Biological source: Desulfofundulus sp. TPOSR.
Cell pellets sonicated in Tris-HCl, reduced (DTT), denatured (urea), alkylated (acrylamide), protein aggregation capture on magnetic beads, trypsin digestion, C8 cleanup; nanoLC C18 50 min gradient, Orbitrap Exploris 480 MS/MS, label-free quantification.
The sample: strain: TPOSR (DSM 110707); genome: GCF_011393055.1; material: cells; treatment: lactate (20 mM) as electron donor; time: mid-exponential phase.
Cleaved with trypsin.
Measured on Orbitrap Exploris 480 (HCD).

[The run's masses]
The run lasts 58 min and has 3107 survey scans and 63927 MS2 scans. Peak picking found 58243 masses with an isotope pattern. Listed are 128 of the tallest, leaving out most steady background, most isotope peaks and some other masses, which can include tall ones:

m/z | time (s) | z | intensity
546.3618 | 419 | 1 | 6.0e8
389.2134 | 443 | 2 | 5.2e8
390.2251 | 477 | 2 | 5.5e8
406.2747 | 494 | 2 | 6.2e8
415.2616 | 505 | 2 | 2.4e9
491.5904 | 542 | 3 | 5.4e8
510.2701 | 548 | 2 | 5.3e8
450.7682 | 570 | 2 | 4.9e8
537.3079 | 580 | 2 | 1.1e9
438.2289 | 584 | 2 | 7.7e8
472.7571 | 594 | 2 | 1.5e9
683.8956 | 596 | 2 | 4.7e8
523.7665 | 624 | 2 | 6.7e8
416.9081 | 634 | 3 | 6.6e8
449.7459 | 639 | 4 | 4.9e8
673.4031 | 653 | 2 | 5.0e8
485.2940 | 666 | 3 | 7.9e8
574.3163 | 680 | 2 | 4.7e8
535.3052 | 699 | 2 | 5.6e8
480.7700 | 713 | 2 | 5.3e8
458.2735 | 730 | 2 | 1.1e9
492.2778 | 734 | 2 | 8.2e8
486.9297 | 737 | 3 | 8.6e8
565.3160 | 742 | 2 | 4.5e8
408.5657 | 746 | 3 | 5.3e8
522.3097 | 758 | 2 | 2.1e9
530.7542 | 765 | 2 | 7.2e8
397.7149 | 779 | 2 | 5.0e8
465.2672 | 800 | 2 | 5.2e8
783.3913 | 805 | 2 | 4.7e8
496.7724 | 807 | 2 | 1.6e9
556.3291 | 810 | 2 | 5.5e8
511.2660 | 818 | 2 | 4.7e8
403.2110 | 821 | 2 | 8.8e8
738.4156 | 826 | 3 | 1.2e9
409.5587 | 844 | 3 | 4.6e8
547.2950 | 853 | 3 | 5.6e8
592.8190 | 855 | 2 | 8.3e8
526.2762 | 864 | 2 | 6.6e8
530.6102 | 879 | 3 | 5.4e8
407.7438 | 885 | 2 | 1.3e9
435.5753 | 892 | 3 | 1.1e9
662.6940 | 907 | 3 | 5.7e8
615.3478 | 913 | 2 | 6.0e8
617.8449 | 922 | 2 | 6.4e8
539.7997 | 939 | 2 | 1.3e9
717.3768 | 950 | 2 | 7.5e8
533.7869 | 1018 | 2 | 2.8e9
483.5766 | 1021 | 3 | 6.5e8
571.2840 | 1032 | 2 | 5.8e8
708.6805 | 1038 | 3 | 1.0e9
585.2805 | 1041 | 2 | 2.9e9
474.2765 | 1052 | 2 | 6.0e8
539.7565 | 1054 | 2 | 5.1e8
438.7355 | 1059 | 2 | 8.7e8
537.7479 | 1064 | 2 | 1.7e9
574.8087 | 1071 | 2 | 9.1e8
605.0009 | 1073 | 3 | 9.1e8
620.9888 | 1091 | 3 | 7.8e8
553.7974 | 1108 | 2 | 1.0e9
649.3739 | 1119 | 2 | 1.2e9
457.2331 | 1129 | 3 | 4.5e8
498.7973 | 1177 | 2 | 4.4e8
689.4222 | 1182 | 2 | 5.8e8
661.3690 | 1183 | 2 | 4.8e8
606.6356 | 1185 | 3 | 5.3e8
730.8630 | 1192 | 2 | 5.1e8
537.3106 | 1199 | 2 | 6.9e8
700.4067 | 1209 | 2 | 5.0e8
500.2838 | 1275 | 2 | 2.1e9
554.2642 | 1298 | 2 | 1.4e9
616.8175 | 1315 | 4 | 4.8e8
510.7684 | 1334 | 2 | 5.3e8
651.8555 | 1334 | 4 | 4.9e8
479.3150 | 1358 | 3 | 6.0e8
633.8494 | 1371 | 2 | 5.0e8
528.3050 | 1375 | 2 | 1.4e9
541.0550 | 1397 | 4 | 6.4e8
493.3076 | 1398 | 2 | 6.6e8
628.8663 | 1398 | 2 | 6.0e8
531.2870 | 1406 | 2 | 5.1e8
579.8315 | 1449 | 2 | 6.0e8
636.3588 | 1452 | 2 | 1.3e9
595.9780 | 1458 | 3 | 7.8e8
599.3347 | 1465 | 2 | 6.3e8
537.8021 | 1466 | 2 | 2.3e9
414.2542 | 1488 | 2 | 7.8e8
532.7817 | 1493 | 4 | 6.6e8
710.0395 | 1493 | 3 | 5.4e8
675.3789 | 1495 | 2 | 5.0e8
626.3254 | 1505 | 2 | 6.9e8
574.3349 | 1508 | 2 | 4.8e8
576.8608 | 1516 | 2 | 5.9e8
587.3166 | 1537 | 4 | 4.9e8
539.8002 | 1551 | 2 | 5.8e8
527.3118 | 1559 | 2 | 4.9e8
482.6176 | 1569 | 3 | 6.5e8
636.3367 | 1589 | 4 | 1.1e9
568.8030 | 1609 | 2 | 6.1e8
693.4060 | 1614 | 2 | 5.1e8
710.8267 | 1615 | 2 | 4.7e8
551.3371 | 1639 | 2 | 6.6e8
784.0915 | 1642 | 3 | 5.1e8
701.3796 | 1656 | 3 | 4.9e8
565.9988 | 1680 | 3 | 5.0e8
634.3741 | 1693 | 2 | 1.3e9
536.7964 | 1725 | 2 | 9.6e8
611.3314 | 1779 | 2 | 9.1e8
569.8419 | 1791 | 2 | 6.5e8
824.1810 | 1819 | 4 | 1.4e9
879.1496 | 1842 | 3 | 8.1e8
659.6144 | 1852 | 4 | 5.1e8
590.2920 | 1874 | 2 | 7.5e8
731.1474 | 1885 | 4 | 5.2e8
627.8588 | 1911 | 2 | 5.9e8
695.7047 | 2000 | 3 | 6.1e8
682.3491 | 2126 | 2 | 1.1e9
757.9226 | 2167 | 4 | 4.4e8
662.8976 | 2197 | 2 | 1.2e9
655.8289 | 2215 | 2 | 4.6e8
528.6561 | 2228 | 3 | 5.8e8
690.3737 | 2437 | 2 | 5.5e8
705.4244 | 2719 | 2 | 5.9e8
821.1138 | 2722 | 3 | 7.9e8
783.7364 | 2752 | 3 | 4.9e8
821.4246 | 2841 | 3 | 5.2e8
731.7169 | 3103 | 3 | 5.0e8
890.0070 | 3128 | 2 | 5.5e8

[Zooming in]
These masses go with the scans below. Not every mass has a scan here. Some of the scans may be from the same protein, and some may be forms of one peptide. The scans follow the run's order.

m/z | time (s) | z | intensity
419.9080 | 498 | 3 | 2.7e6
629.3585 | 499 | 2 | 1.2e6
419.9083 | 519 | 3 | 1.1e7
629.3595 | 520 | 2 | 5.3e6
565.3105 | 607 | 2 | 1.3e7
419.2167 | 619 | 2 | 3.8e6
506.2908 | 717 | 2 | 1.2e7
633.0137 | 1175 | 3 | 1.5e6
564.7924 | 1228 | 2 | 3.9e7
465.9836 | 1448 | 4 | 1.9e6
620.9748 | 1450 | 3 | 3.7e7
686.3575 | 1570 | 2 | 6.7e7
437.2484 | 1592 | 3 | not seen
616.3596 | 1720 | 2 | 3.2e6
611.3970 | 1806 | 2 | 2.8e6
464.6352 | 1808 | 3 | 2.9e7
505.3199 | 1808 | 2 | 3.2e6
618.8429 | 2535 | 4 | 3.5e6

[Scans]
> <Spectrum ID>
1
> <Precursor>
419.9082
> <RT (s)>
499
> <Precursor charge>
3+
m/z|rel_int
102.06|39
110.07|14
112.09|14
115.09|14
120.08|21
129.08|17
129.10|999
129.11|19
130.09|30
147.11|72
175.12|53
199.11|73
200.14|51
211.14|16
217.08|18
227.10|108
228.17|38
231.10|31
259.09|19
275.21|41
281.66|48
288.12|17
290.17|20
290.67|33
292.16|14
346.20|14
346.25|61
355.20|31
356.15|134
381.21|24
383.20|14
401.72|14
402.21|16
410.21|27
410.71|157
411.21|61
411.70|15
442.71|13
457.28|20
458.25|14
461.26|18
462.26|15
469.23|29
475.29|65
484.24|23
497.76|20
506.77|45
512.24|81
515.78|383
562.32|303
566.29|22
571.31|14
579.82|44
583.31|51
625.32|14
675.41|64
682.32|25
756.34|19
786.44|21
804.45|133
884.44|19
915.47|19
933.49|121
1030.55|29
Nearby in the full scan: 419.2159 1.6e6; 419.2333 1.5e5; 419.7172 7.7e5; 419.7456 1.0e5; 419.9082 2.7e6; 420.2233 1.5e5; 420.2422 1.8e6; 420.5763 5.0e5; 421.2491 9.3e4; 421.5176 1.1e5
Call: VKPEEISEAKK (very strong)
Assigned peaks: imm. E (102.06); y(1)-H2O+ (129.10); y(1)-NH3+ (130.09); y(1)+ (147.11); int. PE-CO (199.11); int. AK (200.14); b(2)-NH3+ (211.14); int. SE (217.08); int. PE (227.10); b(2)+ (228.17); int. EE-CO (231.10); int. EE (259.09); y(2)+ (275.21); y(5)++ (281.66); int. SEA (288.12); b(5)++ (292.16); y(3)+ (346.25); int. PEE (356.15); y(4)-H2O+ (457.28); y(8)-H2O++ (458.25); int. PEEI (469.23); y(4)+ (475.29); y(9)-H2O++ (506.77); y(9)++ (515.78); y(5)+ (562.32); b(5)-NH3+ (566.29); y(10)-NH3++ (571.31); y(10)++ (579.82); b(5)+ (583.31); y(6)+ (675.41); y(7)-H2O+ (786.44); y(7)+ (804.45); y(8)-H2O+ (915.47); y(8)+ (933.49); y(9)+ (1030.55)

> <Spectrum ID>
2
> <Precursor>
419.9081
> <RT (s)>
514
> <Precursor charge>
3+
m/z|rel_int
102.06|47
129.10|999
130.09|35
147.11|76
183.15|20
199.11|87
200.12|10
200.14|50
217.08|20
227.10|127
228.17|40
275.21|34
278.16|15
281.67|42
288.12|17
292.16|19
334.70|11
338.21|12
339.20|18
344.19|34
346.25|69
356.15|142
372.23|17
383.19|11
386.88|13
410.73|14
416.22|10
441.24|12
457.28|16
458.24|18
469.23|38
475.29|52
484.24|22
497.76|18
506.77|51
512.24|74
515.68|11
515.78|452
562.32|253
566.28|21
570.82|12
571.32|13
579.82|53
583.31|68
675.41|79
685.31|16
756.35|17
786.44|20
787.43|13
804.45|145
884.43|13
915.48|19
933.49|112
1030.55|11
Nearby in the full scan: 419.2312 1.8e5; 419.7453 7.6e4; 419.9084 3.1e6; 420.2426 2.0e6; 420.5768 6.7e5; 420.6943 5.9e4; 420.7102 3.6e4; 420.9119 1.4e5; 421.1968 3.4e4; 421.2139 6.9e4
Same precursor as scan 1 and at about the same time. Recurring here: scan 1's y(5)+, y(5)++, y(6)+, y(7)+, y(8)+, y(9)+, y(9)++ and y(10)++.
Call: VKPEEISEAKK (very strong)
Assigned peaks: imm. E (102.06); y(1)-H2O+ (129.10); y(1)-NH3+ (130.09); y(1)+ (147.11); int. PE-CO (199.11); int. AK (200.14); int. SE (217.08); int. PE (227.10); b(2)+ (228.17); y(2)+ (275.21); y(5)++ (281.67); int. SEA (288.12); b(5)++ (292.16); y(6)++ (338.21); y(9)+++ (344.19); y(3)+ (346.25); int. PEE (356.15); y(10)+++ (386.88); int. SEAK (416.22); y(4)-H2O+ (457.28); y(8)-H2O++ (458.24); int. PEEI (469.23); y(4)+ (475.29); int. KPEE (484.24); y(9)-H2O++ (506.77); y(9)++ (515.78); y(5)+ (562.32); b(5)-NH3+ (566.28); y(10)-H2O++ (570.82); y(10)-NH3++ (571.32); y(10)++ (579.82); b(5)+ (583.31); y(6)+ (675.41); int. PEEISE (685.31); y(7)-H2O+ (786.44); y(7)-NH3+ (787.43); y(7)+ (804.45); y(8)-H2O+ (915.48); y(8)+ (933.49); y(9)+ (1030.55)

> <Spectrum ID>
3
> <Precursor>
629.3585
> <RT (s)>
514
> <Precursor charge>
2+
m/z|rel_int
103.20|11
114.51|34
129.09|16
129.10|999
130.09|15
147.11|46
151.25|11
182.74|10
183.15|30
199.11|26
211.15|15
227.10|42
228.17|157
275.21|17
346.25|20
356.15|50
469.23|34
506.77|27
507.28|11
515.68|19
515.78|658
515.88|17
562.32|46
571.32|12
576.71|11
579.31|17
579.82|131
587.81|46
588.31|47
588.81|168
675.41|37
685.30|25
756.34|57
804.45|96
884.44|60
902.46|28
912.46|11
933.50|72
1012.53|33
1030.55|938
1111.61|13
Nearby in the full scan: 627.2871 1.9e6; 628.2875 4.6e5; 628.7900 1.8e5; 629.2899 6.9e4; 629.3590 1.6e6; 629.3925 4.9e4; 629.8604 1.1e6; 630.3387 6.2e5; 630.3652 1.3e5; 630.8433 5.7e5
The same neutral mass as scan 2, at another charge and at about the same time. Shared peaks include that scan's y(3)+, y(5)+, y(6)+, y(7)+, y(8)+, y(9)+, y(9)++ and y(10)++.
Call: VKPEEISEAKK (very strong)
Assigned peaks: y(1)-H2O+ (129.10); y(1)-NH3+ (130.09); y(1)+ (147.11); int. PE-CO (199.11); b(2)-NH3+ (211.15); int. PE (227.10); b(2)+ (228.17); y(2)+ (275.21); y(3)+ (346.25); int. PEE (356.15); int. PEEI (469.23); y(9)-H2O++ (506.77); y(9)++ (515.78); y(5)+ (562.32); y(10)-NH3++ (571.32); y(10)++ (579.82); y(6)+ (675.41); int. PEEISE (685.30); y(7)+ (804.45); b(8)+ (912.46); y(8)+ (933.50); y(9)-H2O+ (1012.53); y(9)+ (1030.55); b(10)+ (1111.61)

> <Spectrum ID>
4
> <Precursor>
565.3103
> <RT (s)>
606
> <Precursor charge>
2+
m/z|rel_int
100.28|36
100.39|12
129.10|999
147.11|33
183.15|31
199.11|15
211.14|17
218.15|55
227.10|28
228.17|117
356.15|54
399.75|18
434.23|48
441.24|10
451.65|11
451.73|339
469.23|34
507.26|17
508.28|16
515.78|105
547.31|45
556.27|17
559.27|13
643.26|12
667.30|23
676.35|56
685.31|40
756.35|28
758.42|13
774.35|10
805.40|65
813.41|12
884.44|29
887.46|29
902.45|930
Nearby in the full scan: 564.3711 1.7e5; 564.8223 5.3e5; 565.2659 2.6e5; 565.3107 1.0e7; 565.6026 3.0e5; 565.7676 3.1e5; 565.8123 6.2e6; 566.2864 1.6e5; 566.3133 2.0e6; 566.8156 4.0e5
Relative to scan 3, this peptide measures about 128.10 Da lighter. Recurring here: scan 3's b(2)+ and y(1)+. Shifted by that mass: scan 3's y(3)+ to 218.15 (y(2)+ here), y(5)+ to 434.23 (y(4)+ here), y(6)+ to 547.31 (y(5)+ here), y(7)+ to 676.35 (y(6)+ here), y(8)+ to 805.40 (y(7)+ here).
Call: VKPEEISEAK (very strong)
Assigned peaks: y(1)-H2O+ (129.10); y(1)+ (147.11); int. PE-CO (199.11); b(2)-NH3+ (211.14); y(2)+ (218.15); int. PE (227.10); b(2)+ (228.17); int. PEE (356.15); y(4)+ (434.23); y(8)++ (451.73); int. PEEI (469.23); y(9)-NH3++ (507.26); y(9)++ (515.78); y(5)+ (547.31); int. PEEIS (556.27); y(6)+ (676.35); int. PEEISE (685.31); y(7)+ (805.40); y(8)-H2O+ (884.44); y(8)+ (902.45)

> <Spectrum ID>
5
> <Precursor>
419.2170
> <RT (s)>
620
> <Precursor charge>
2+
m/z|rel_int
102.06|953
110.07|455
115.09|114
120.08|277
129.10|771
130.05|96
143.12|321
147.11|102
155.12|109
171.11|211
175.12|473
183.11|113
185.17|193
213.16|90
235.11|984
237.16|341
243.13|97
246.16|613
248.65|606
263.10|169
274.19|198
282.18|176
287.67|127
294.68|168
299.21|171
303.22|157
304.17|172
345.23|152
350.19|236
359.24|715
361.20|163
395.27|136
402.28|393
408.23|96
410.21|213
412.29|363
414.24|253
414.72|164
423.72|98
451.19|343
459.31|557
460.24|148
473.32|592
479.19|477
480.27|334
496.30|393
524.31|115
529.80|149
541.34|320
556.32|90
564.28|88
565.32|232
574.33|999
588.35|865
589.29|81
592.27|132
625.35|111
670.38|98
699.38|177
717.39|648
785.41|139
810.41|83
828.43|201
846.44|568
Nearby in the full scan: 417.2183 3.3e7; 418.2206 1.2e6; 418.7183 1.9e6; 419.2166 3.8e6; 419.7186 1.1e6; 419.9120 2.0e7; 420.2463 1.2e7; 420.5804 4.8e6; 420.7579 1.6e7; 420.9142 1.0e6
Call: EPFFAAR (very weak); or EHDPLAR (very weak)
The evidence is split between these peptides.
Assigned peaks (top candidate): a(1)+ (102.06); imm. F (120.08); y(1)+ (175.12); y(2)+ (246.16); parent-H2O++ (410.21); a(5)+ (564.28); b(5)+ (592.27)

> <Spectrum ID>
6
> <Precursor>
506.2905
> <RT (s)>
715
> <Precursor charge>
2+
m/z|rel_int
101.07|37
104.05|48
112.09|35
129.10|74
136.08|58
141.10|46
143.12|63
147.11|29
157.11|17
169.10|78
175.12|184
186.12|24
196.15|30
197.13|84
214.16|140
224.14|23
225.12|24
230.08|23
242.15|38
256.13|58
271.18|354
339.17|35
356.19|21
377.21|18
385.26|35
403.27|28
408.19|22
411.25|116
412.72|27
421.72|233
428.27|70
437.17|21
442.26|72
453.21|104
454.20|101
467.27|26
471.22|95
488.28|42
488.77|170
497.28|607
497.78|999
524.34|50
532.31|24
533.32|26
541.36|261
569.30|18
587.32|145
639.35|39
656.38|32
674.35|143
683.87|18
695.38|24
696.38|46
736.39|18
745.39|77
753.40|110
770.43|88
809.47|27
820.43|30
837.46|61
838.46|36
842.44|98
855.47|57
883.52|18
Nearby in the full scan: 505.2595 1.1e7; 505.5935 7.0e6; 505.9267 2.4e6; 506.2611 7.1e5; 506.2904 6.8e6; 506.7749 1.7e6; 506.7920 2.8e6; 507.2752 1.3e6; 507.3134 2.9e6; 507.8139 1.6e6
Call: QLNDLPRR (very strong)
Assigned peaks: a(1)+ (101.07); imm. R-NH3 (112.09); y(1)-H2O+ (157.11); y(1)+ (175.12); a(2)+ (214.16); b(2)-H2O+ (224.14); b(2)-NH3+ (225.12); int. ND (230.08); b(2)+ (242.15); y(4)++ (271.18); b(3)-NH3+ (339.17); b(3)+ (356.19); y(6)-NH3++ (377.21); y(3)-NH3+ (411.25); y(3)+ (428.27); y(7)++ (442.26); b(4)-H2O+ (453.21); b(4)-NH3+ (454.20); b(4)+ (471.22); parent-H2O++ (497.28); parent-NH3++ (497.78); y(4)-NH3+ (524.34); y(4)+ (541.36); y(5)-NH3+ (639.35); y(5)+ (656.38); y(6)-NH3+ (753.40); y(6)+ (770.43); a(7)+ (809.47); b(7)-NH3+ (820.43); b(7)+ (837.46); y(7)+ (883.52)
Likely co-fragmented peptide: GLPASPGAASGK (2+, m/z 506.78): y(1)+ (147.11); y(7)+ (587.32); y(8)+ (674.35); y(9)+ (745.39); y(10)+ (842.44)

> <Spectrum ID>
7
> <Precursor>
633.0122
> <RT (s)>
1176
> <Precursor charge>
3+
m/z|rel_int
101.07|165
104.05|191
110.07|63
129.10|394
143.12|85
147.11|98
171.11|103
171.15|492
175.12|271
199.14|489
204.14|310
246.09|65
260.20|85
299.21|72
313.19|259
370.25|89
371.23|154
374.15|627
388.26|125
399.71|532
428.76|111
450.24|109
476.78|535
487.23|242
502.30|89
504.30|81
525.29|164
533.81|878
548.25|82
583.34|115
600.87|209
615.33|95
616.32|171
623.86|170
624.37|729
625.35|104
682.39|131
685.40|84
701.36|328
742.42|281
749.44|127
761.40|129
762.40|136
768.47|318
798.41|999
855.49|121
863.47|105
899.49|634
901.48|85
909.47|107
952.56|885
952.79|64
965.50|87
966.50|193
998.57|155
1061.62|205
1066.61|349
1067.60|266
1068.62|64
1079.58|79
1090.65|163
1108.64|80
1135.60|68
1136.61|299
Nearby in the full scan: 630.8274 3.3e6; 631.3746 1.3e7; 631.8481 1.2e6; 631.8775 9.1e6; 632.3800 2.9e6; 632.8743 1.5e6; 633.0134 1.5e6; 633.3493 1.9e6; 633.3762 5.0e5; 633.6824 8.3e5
Call: VAGVKEIAMVTPPDREGK (strong)
Assigned peaks: imm. M (104.05); y(1)-H2O+ (129.10); a(2)+ (143.12); y(1)+ (147.11); b(2)+ (171.11); y(2)+ (204.14); int. KEI (371.23); y(7)++ (399.71); y(8)++ (450.24); y(6)+ (701.36); b(8)+ (768.47); y(7)+ (798.41); b(9)+ (899.49); b(10)+ (998.57)

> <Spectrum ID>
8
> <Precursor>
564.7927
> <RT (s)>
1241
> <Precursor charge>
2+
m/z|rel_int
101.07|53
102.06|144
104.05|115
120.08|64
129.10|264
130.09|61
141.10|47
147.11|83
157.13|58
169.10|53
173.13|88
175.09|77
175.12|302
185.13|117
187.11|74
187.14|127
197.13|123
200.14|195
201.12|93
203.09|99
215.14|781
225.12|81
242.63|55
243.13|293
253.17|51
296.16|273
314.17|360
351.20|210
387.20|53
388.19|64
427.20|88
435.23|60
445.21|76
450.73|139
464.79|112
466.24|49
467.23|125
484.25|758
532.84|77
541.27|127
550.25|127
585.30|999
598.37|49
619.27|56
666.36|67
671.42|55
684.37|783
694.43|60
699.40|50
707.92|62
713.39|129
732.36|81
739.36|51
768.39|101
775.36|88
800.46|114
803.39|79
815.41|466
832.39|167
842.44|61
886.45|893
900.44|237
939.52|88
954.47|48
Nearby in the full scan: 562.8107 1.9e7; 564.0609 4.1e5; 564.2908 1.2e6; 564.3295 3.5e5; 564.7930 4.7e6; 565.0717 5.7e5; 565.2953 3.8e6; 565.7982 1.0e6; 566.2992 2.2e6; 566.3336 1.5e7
Call: EIAMVTPPDR (very strong)
Assigned peaks: a(1)+ (102.06); imm. M (104.05); int. IA-CO (157.13); int. VT-CO (173.13); int. AM-CO (175.09); y(1)+ (175.12); int. IA (185.13); int. VT (201.12); int. AM (203.09); a(2)+ (215.14); b(2)-H2O+ (225.12); b(2)+ (243.13); b(3)-H2O+ (296.16); b(3)+ (314.17); y(3)+ (387.20); b(4)-H2O+ (427.20); b(4)+ (445.21); y(4)-H2O+ (466.24); y(4)-NH3+ (467.23); y(4)+ (484.25); y(5)+ (585.30); y(6)-H2O+ (666.36); y(6)+ (684.37); y(7)+ (815.41); y(8)+ (886.45); b(9)+ (954.47)
Likely co-fragmented peptide: NLPALEEGER (2+, m/z 564.29): y(5)+ (619.27); y(6)+ (732.36); y(7)+ (803.39); y(8)+ (900.44)

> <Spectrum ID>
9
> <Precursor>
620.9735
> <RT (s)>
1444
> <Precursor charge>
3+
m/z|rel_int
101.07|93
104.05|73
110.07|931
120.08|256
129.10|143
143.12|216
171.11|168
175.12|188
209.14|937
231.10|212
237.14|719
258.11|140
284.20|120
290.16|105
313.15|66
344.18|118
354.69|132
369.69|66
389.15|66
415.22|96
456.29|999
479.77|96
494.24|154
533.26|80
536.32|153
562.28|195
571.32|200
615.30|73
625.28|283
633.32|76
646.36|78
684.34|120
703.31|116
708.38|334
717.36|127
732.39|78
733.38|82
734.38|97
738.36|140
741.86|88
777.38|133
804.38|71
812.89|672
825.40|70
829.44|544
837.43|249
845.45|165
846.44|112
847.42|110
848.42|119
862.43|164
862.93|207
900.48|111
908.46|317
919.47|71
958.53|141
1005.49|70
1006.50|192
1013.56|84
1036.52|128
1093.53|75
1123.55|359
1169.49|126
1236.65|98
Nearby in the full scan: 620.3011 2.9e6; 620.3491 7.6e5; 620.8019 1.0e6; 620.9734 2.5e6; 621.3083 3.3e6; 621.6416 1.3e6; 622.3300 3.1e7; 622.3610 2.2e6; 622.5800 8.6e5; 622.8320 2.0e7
Call: HVAADMLSQAEHDPLAR (very strong)
Assigned peaks: imm. Q (101.07); imm. M (104.05); imm. H (110.07); int. VA-CO (143.12); int. VA (171.11); y(1)+ (175.12); a(2)+ (209.14); b(2)+ (237.14); int. AAD (258.11); b(3)-H2O+ (290.16); y(6)++ (354.69); b(7)++ (369.69); int. AADM (389.15); y(4)+ (456.29); b(5)+ (494.24); y(10)++ (562.28); y(5)+ (571.32); parent-NH3+++ (615.30); b(6)+ (625.28); y(12)++ (684.34); b(13)++ (703.31); y(6)+ (708.38); b(7)+ (738.36); y(13)++ (741.86); y(14)++ (777.38); y(15)-NH3++ (804.38); y(15)++ (812.89); b(8)+ (825.40); y(7)+ (837.43); y(16)++ (862.43); y(16)++ 13C (862.93); y(8)+ (908.46); y(9)+ (1036.52); y(10)+ (1123.55); y(11)+ (1236.65)

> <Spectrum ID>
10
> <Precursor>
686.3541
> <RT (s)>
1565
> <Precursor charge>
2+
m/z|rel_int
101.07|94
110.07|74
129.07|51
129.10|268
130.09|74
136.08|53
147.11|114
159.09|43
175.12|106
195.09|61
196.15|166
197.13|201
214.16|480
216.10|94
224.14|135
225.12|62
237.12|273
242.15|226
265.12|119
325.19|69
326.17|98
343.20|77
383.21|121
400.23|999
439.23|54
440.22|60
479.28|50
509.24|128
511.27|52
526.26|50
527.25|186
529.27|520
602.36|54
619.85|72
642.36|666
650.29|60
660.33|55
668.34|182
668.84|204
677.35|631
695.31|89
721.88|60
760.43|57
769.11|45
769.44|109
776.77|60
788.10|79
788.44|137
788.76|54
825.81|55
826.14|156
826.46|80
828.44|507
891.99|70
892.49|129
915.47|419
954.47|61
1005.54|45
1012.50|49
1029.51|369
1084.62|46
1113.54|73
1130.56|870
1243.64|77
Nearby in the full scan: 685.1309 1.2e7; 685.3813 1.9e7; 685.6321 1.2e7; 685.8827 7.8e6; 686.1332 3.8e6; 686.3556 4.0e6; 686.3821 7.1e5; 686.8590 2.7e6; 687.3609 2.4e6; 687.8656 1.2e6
Call: QLTNSWIEPGAR (very strong)
Assigned peaks: a(1)+ (101.07); int. GA (129.07); imm. W (159.09); y(1)+ (175.12); a(2)+ (214.16); int. TN (216.10); b(2)-H2O+ (224.14); b(2)-NH3+ (225.12); b(2)+ (242.15); b(3)-H2O+ (325.19); b(3)-NH3+ (326.17); b(3)+ (343.20); y(4)-NH3+ (383.21); y(4)+ (400.23); b(4)-H2O+ (439.23); b(4)-NH3+ (440.22); y(5)-H2O+ (511.27); b(5)-H2O+ (526.26); b(5)-NH3+ (527.25); y(5)+ (529.27); y(6)+ (642.36); parent-H2O++ (677.35); y(7)+ (828.44); y(8)+ (915.47); b(8)-H2O+ (954.47); y(9)-NH3+ (1012.50); y(9)+ (1029.51); y(10)-NH3+ (1113.54); y(10)+ (1130.56); y(11)+ (1243.64)

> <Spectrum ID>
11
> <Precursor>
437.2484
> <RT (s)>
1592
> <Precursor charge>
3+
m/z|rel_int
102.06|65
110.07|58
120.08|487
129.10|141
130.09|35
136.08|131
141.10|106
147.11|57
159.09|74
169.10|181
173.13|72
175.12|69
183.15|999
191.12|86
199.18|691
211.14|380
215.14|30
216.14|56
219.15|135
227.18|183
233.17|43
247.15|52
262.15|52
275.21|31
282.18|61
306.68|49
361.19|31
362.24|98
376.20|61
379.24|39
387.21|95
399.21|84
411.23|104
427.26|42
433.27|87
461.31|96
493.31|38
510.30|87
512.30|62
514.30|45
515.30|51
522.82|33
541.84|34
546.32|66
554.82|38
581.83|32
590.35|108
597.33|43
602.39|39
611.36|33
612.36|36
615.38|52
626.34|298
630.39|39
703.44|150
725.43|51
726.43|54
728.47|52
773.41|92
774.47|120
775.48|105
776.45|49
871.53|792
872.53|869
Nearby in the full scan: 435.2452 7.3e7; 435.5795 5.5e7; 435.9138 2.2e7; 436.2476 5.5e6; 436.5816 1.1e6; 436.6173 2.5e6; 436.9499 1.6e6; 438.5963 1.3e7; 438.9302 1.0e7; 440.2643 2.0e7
Call: FAPEHLELVVR (strong)
Assigned peaks: imm. E (102.06); imm. H (110.07); imm. F (120.08); y(1)+ (175.12); a(2)+ (191.12); y(7)++ (433.27); y(9)++ (546.32); y(10)++ (581.83); y(5)+ (615.38); y(6)+ (728.47)
Likely co-fragmented peptide: ILPIPAIEVSKK (3+, m/z 436.62): y(1)+ (147.11); b(2)+ (227.18); y(2)+ (275.21); y(3)+ (362.24); y(4)+ (461.31); y(5)+ (590.35); y(6)+ (703.44); y(8)+ (871.53)

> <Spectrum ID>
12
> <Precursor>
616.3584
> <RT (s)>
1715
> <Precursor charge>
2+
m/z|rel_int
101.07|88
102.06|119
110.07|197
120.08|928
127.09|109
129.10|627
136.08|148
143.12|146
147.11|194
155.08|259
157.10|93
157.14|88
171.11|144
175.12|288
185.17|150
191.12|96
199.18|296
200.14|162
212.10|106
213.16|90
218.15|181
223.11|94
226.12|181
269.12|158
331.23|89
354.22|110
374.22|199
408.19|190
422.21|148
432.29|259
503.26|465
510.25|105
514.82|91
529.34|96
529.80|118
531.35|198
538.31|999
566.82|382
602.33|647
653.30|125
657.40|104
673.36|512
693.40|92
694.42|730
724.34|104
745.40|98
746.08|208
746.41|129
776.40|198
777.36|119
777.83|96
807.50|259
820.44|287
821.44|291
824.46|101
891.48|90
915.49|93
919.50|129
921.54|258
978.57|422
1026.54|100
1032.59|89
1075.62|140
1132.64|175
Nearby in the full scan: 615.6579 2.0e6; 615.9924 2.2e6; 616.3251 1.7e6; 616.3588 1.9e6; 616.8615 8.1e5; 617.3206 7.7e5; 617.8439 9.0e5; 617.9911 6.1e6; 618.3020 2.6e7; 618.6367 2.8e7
Call: VGPGNLYVTLAK (very strong)
Assigned peaks: a(2)+ (129.10); imm. Y (136.08); y(1)+ (147.11); b(2)+ (157.10); y(2)-H2O+ (200.14); int. GPG (212.10); y(2)+ (218.15); int. PGN (269.12); y(3)+ (331.23); b(5)-NH3+ (408.19); y(4)+ (432.29); y(10)-NH3++ (529.80); y(5)+ (531.35); y(10)++ (538.31); y(11)++ (566.82); y(6)+ (694.42); y(7)+ (807.50); y(8)+ (921.54); y(9)+ (978.57); y(10)+ (1075.62); y(11)+ (1132.64)

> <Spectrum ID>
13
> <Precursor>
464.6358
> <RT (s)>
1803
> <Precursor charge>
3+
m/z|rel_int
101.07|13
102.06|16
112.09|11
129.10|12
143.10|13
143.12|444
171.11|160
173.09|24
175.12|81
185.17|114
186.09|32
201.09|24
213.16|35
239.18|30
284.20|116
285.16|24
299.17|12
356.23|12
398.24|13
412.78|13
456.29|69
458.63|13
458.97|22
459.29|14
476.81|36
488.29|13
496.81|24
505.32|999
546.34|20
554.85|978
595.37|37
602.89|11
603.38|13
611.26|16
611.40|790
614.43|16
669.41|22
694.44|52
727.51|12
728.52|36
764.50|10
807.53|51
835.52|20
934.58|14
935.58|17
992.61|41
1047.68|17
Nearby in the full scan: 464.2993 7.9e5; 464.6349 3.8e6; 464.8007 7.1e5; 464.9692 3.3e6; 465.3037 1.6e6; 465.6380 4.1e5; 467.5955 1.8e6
Call: GLLVGQLVRPLAR (very strong)
Assigned peaks: imm. Q (101.07); imm. R-NH3 (112.09); a(2)+ (143.12); b(2)+ (171.11); y(1)+ (175.12); int. LV-CO (185.17); int. GQ (186.09); int. LV (213.16); b(3)+ (284.20); int. VGQ (285.16); int. GQL (299.17); y(6)++ (356.23); int. LVGQ (398.24); y(7)++ (412.78); y(4)+ (456.29); parent-H2O+++ (458.63); y(8)++ (476.81); y(9)-NH3++ (496.81); y(9)++ (505.32); y(10)-NH3++ (546.34); y(10)++ (554.85); y(5)-NH3+ (595.37); y(11)-NH3++ (602.89); y(11)-NH3++ 13C (603.38); y(11)++ (611.40); y(6)-NH3+ (694.44); y(7)-NH3+ (807.53); y(8)-NH3+ (935.58); y(9)-NH3+ (992.61)

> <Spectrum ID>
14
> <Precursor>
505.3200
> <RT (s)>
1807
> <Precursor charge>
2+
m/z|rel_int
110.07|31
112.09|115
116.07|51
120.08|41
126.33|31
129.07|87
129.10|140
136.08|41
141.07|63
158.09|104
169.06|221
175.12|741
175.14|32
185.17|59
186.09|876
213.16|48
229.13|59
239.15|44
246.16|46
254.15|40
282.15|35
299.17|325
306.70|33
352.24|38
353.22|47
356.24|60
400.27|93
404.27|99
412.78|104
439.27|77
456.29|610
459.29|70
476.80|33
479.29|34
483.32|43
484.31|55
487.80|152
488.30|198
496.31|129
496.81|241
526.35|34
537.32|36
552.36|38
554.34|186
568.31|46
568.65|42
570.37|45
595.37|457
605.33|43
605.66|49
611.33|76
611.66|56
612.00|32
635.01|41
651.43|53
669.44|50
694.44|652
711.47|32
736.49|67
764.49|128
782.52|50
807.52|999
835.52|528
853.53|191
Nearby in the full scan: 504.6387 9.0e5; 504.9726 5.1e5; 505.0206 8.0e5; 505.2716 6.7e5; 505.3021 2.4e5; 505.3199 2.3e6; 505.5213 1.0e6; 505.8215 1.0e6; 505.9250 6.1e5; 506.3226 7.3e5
Against scan 13, the neutral mass is about 382.26 Da lighter. The two peak together, so the shorter may have broken off the longer in the ion source. Recurring here: that scan's y(1)+, y(4)+, y(6)++ and y(7)++.
Call: GQLVRPLAR (very strong)
Assigned peaks: imm. R-NH3 (112.09); a(2)+ (158.09); b(2)-NH3+ (169.06); y(1)+ (175.12); int. LV-CO (185.17); b(2)+ (186.09); int. LV (213.16); y(2)-NH3+ (229.13); y(2)+ (246.16); b(3)-NH3+ (282.15); b(3)+ (299.17); y(5)++ (306.70); y(6)++ (356.24); y(7)-NH3++ (404.27); y(7)++ (412.78); y(4)-NH3+ (439.27); y(4)+ (456.29); parent-H2O++ (496.31); parent-NH3++ (496.81); a(5)+ (526.35); b(5)-NH3+ (537.32); b(5)+ (554.34); y(5)-NH3+ (595.37); y(6)-NH3+ (694.44); y(6)+ (711.47); y(7)-NH3+ (807.52); b(8)+ (835.52)

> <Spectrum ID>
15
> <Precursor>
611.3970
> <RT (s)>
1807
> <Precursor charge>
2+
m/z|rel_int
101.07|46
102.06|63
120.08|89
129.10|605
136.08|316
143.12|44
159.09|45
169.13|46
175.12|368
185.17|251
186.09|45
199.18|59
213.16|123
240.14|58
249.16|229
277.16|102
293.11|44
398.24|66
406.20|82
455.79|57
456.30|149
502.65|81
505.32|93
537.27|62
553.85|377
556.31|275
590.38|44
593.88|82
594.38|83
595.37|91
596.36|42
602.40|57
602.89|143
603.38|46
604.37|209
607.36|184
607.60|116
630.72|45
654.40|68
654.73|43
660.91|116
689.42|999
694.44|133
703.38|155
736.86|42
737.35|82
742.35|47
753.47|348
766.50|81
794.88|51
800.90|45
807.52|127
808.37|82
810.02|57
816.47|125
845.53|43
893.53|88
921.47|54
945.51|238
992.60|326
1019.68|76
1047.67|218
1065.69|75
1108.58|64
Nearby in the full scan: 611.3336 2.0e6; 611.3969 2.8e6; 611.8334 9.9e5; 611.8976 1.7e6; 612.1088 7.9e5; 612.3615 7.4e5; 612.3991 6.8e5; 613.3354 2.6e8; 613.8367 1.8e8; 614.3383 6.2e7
Compared with scan 13, this peptide measures about 170.11 Da lighter. The peaks in common include that scan's y(1)+, y(4)+ and y(9)++.
Call: LVGQLVRPLAR (moderate)
Assigned peaks: imm. Q (101.07); y(1)+ (175.12); a(2)+ (185.17); b(2)+ (213.16); b(4)+ (398.24); y(4)+ (456.30); y(9)++ (505.32); y(5)-NH3+ (595.37); parent-H2O++ (602.40); parent-NH3++ (602.89); y(6)-NH3+ (694.44); b(7)+ (766.50); y(7)-NH3+ (807.52); b(8)-H2O+ (845.53); y(9)-NH3+ (992.60); a(10)+ (1019.68); b(10)+ (1047.67)

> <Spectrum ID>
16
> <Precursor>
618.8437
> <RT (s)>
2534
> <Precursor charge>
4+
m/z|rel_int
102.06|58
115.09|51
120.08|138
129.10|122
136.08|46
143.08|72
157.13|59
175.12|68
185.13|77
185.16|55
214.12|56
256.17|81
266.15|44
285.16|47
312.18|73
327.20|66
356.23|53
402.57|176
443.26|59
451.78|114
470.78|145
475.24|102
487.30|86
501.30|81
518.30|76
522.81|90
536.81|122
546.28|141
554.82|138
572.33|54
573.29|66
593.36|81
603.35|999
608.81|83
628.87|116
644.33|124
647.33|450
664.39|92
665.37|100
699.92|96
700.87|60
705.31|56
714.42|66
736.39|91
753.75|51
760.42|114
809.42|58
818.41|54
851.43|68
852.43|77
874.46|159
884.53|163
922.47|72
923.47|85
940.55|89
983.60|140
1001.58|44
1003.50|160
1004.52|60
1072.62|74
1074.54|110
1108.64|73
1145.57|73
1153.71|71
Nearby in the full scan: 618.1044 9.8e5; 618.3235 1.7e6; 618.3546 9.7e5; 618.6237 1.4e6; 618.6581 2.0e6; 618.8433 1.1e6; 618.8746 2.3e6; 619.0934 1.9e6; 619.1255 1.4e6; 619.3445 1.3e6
Call: not identified

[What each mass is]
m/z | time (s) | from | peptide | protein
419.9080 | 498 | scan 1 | VKPEEISEAKK | hisD
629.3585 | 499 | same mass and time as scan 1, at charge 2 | VKPEEISEAKK | hisD
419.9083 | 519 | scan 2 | VKPEEISEAKK | hisD
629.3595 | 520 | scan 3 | VKPEEISEAKK | hisD
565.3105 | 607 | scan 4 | VKPEEISEAK | hisD
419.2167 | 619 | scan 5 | EPFFAAR (only a guess) | -
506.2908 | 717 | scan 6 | QLNDLPRR | hisD
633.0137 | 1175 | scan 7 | VAGVKEIAMVTPPDREGK | hisD
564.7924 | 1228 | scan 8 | EIAMVTPPDR | hisD
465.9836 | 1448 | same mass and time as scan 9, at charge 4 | HVAADMLSQAEHDPLAR | hisD
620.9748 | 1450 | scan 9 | HVAADMLSQAEHDPLAR | hisD
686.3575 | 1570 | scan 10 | QLTNSWIEPGAR | hisD
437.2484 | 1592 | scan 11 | FAPEHLELVVR | hisD
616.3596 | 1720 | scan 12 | VGPGNLYVTLAK | hisD
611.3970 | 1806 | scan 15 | LVGQLVRPLAR (uncertain) | hisD, if the peptide is right
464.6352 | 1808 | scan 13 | GLLVGQLVRPLAR | hisD
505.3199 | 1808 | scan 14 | GQLVRPLAR | hisD
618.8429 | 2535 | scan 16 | unknown | -

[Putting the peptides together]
- Scans 1, 2, 3, 4, 6, 7, 8, 9, 10, 11, 12, 13 and 14: 11 peptides of Histidinol dehydrogenase (hisD, A0A1M6IUS5, Desulfofundulus thermosubterraneus). These scans cover residues 64-74, 98-122, 147-164, 207-218, 248-264, 285-292 and 321-331 of its 435 residues. Scan 15 may belong here too.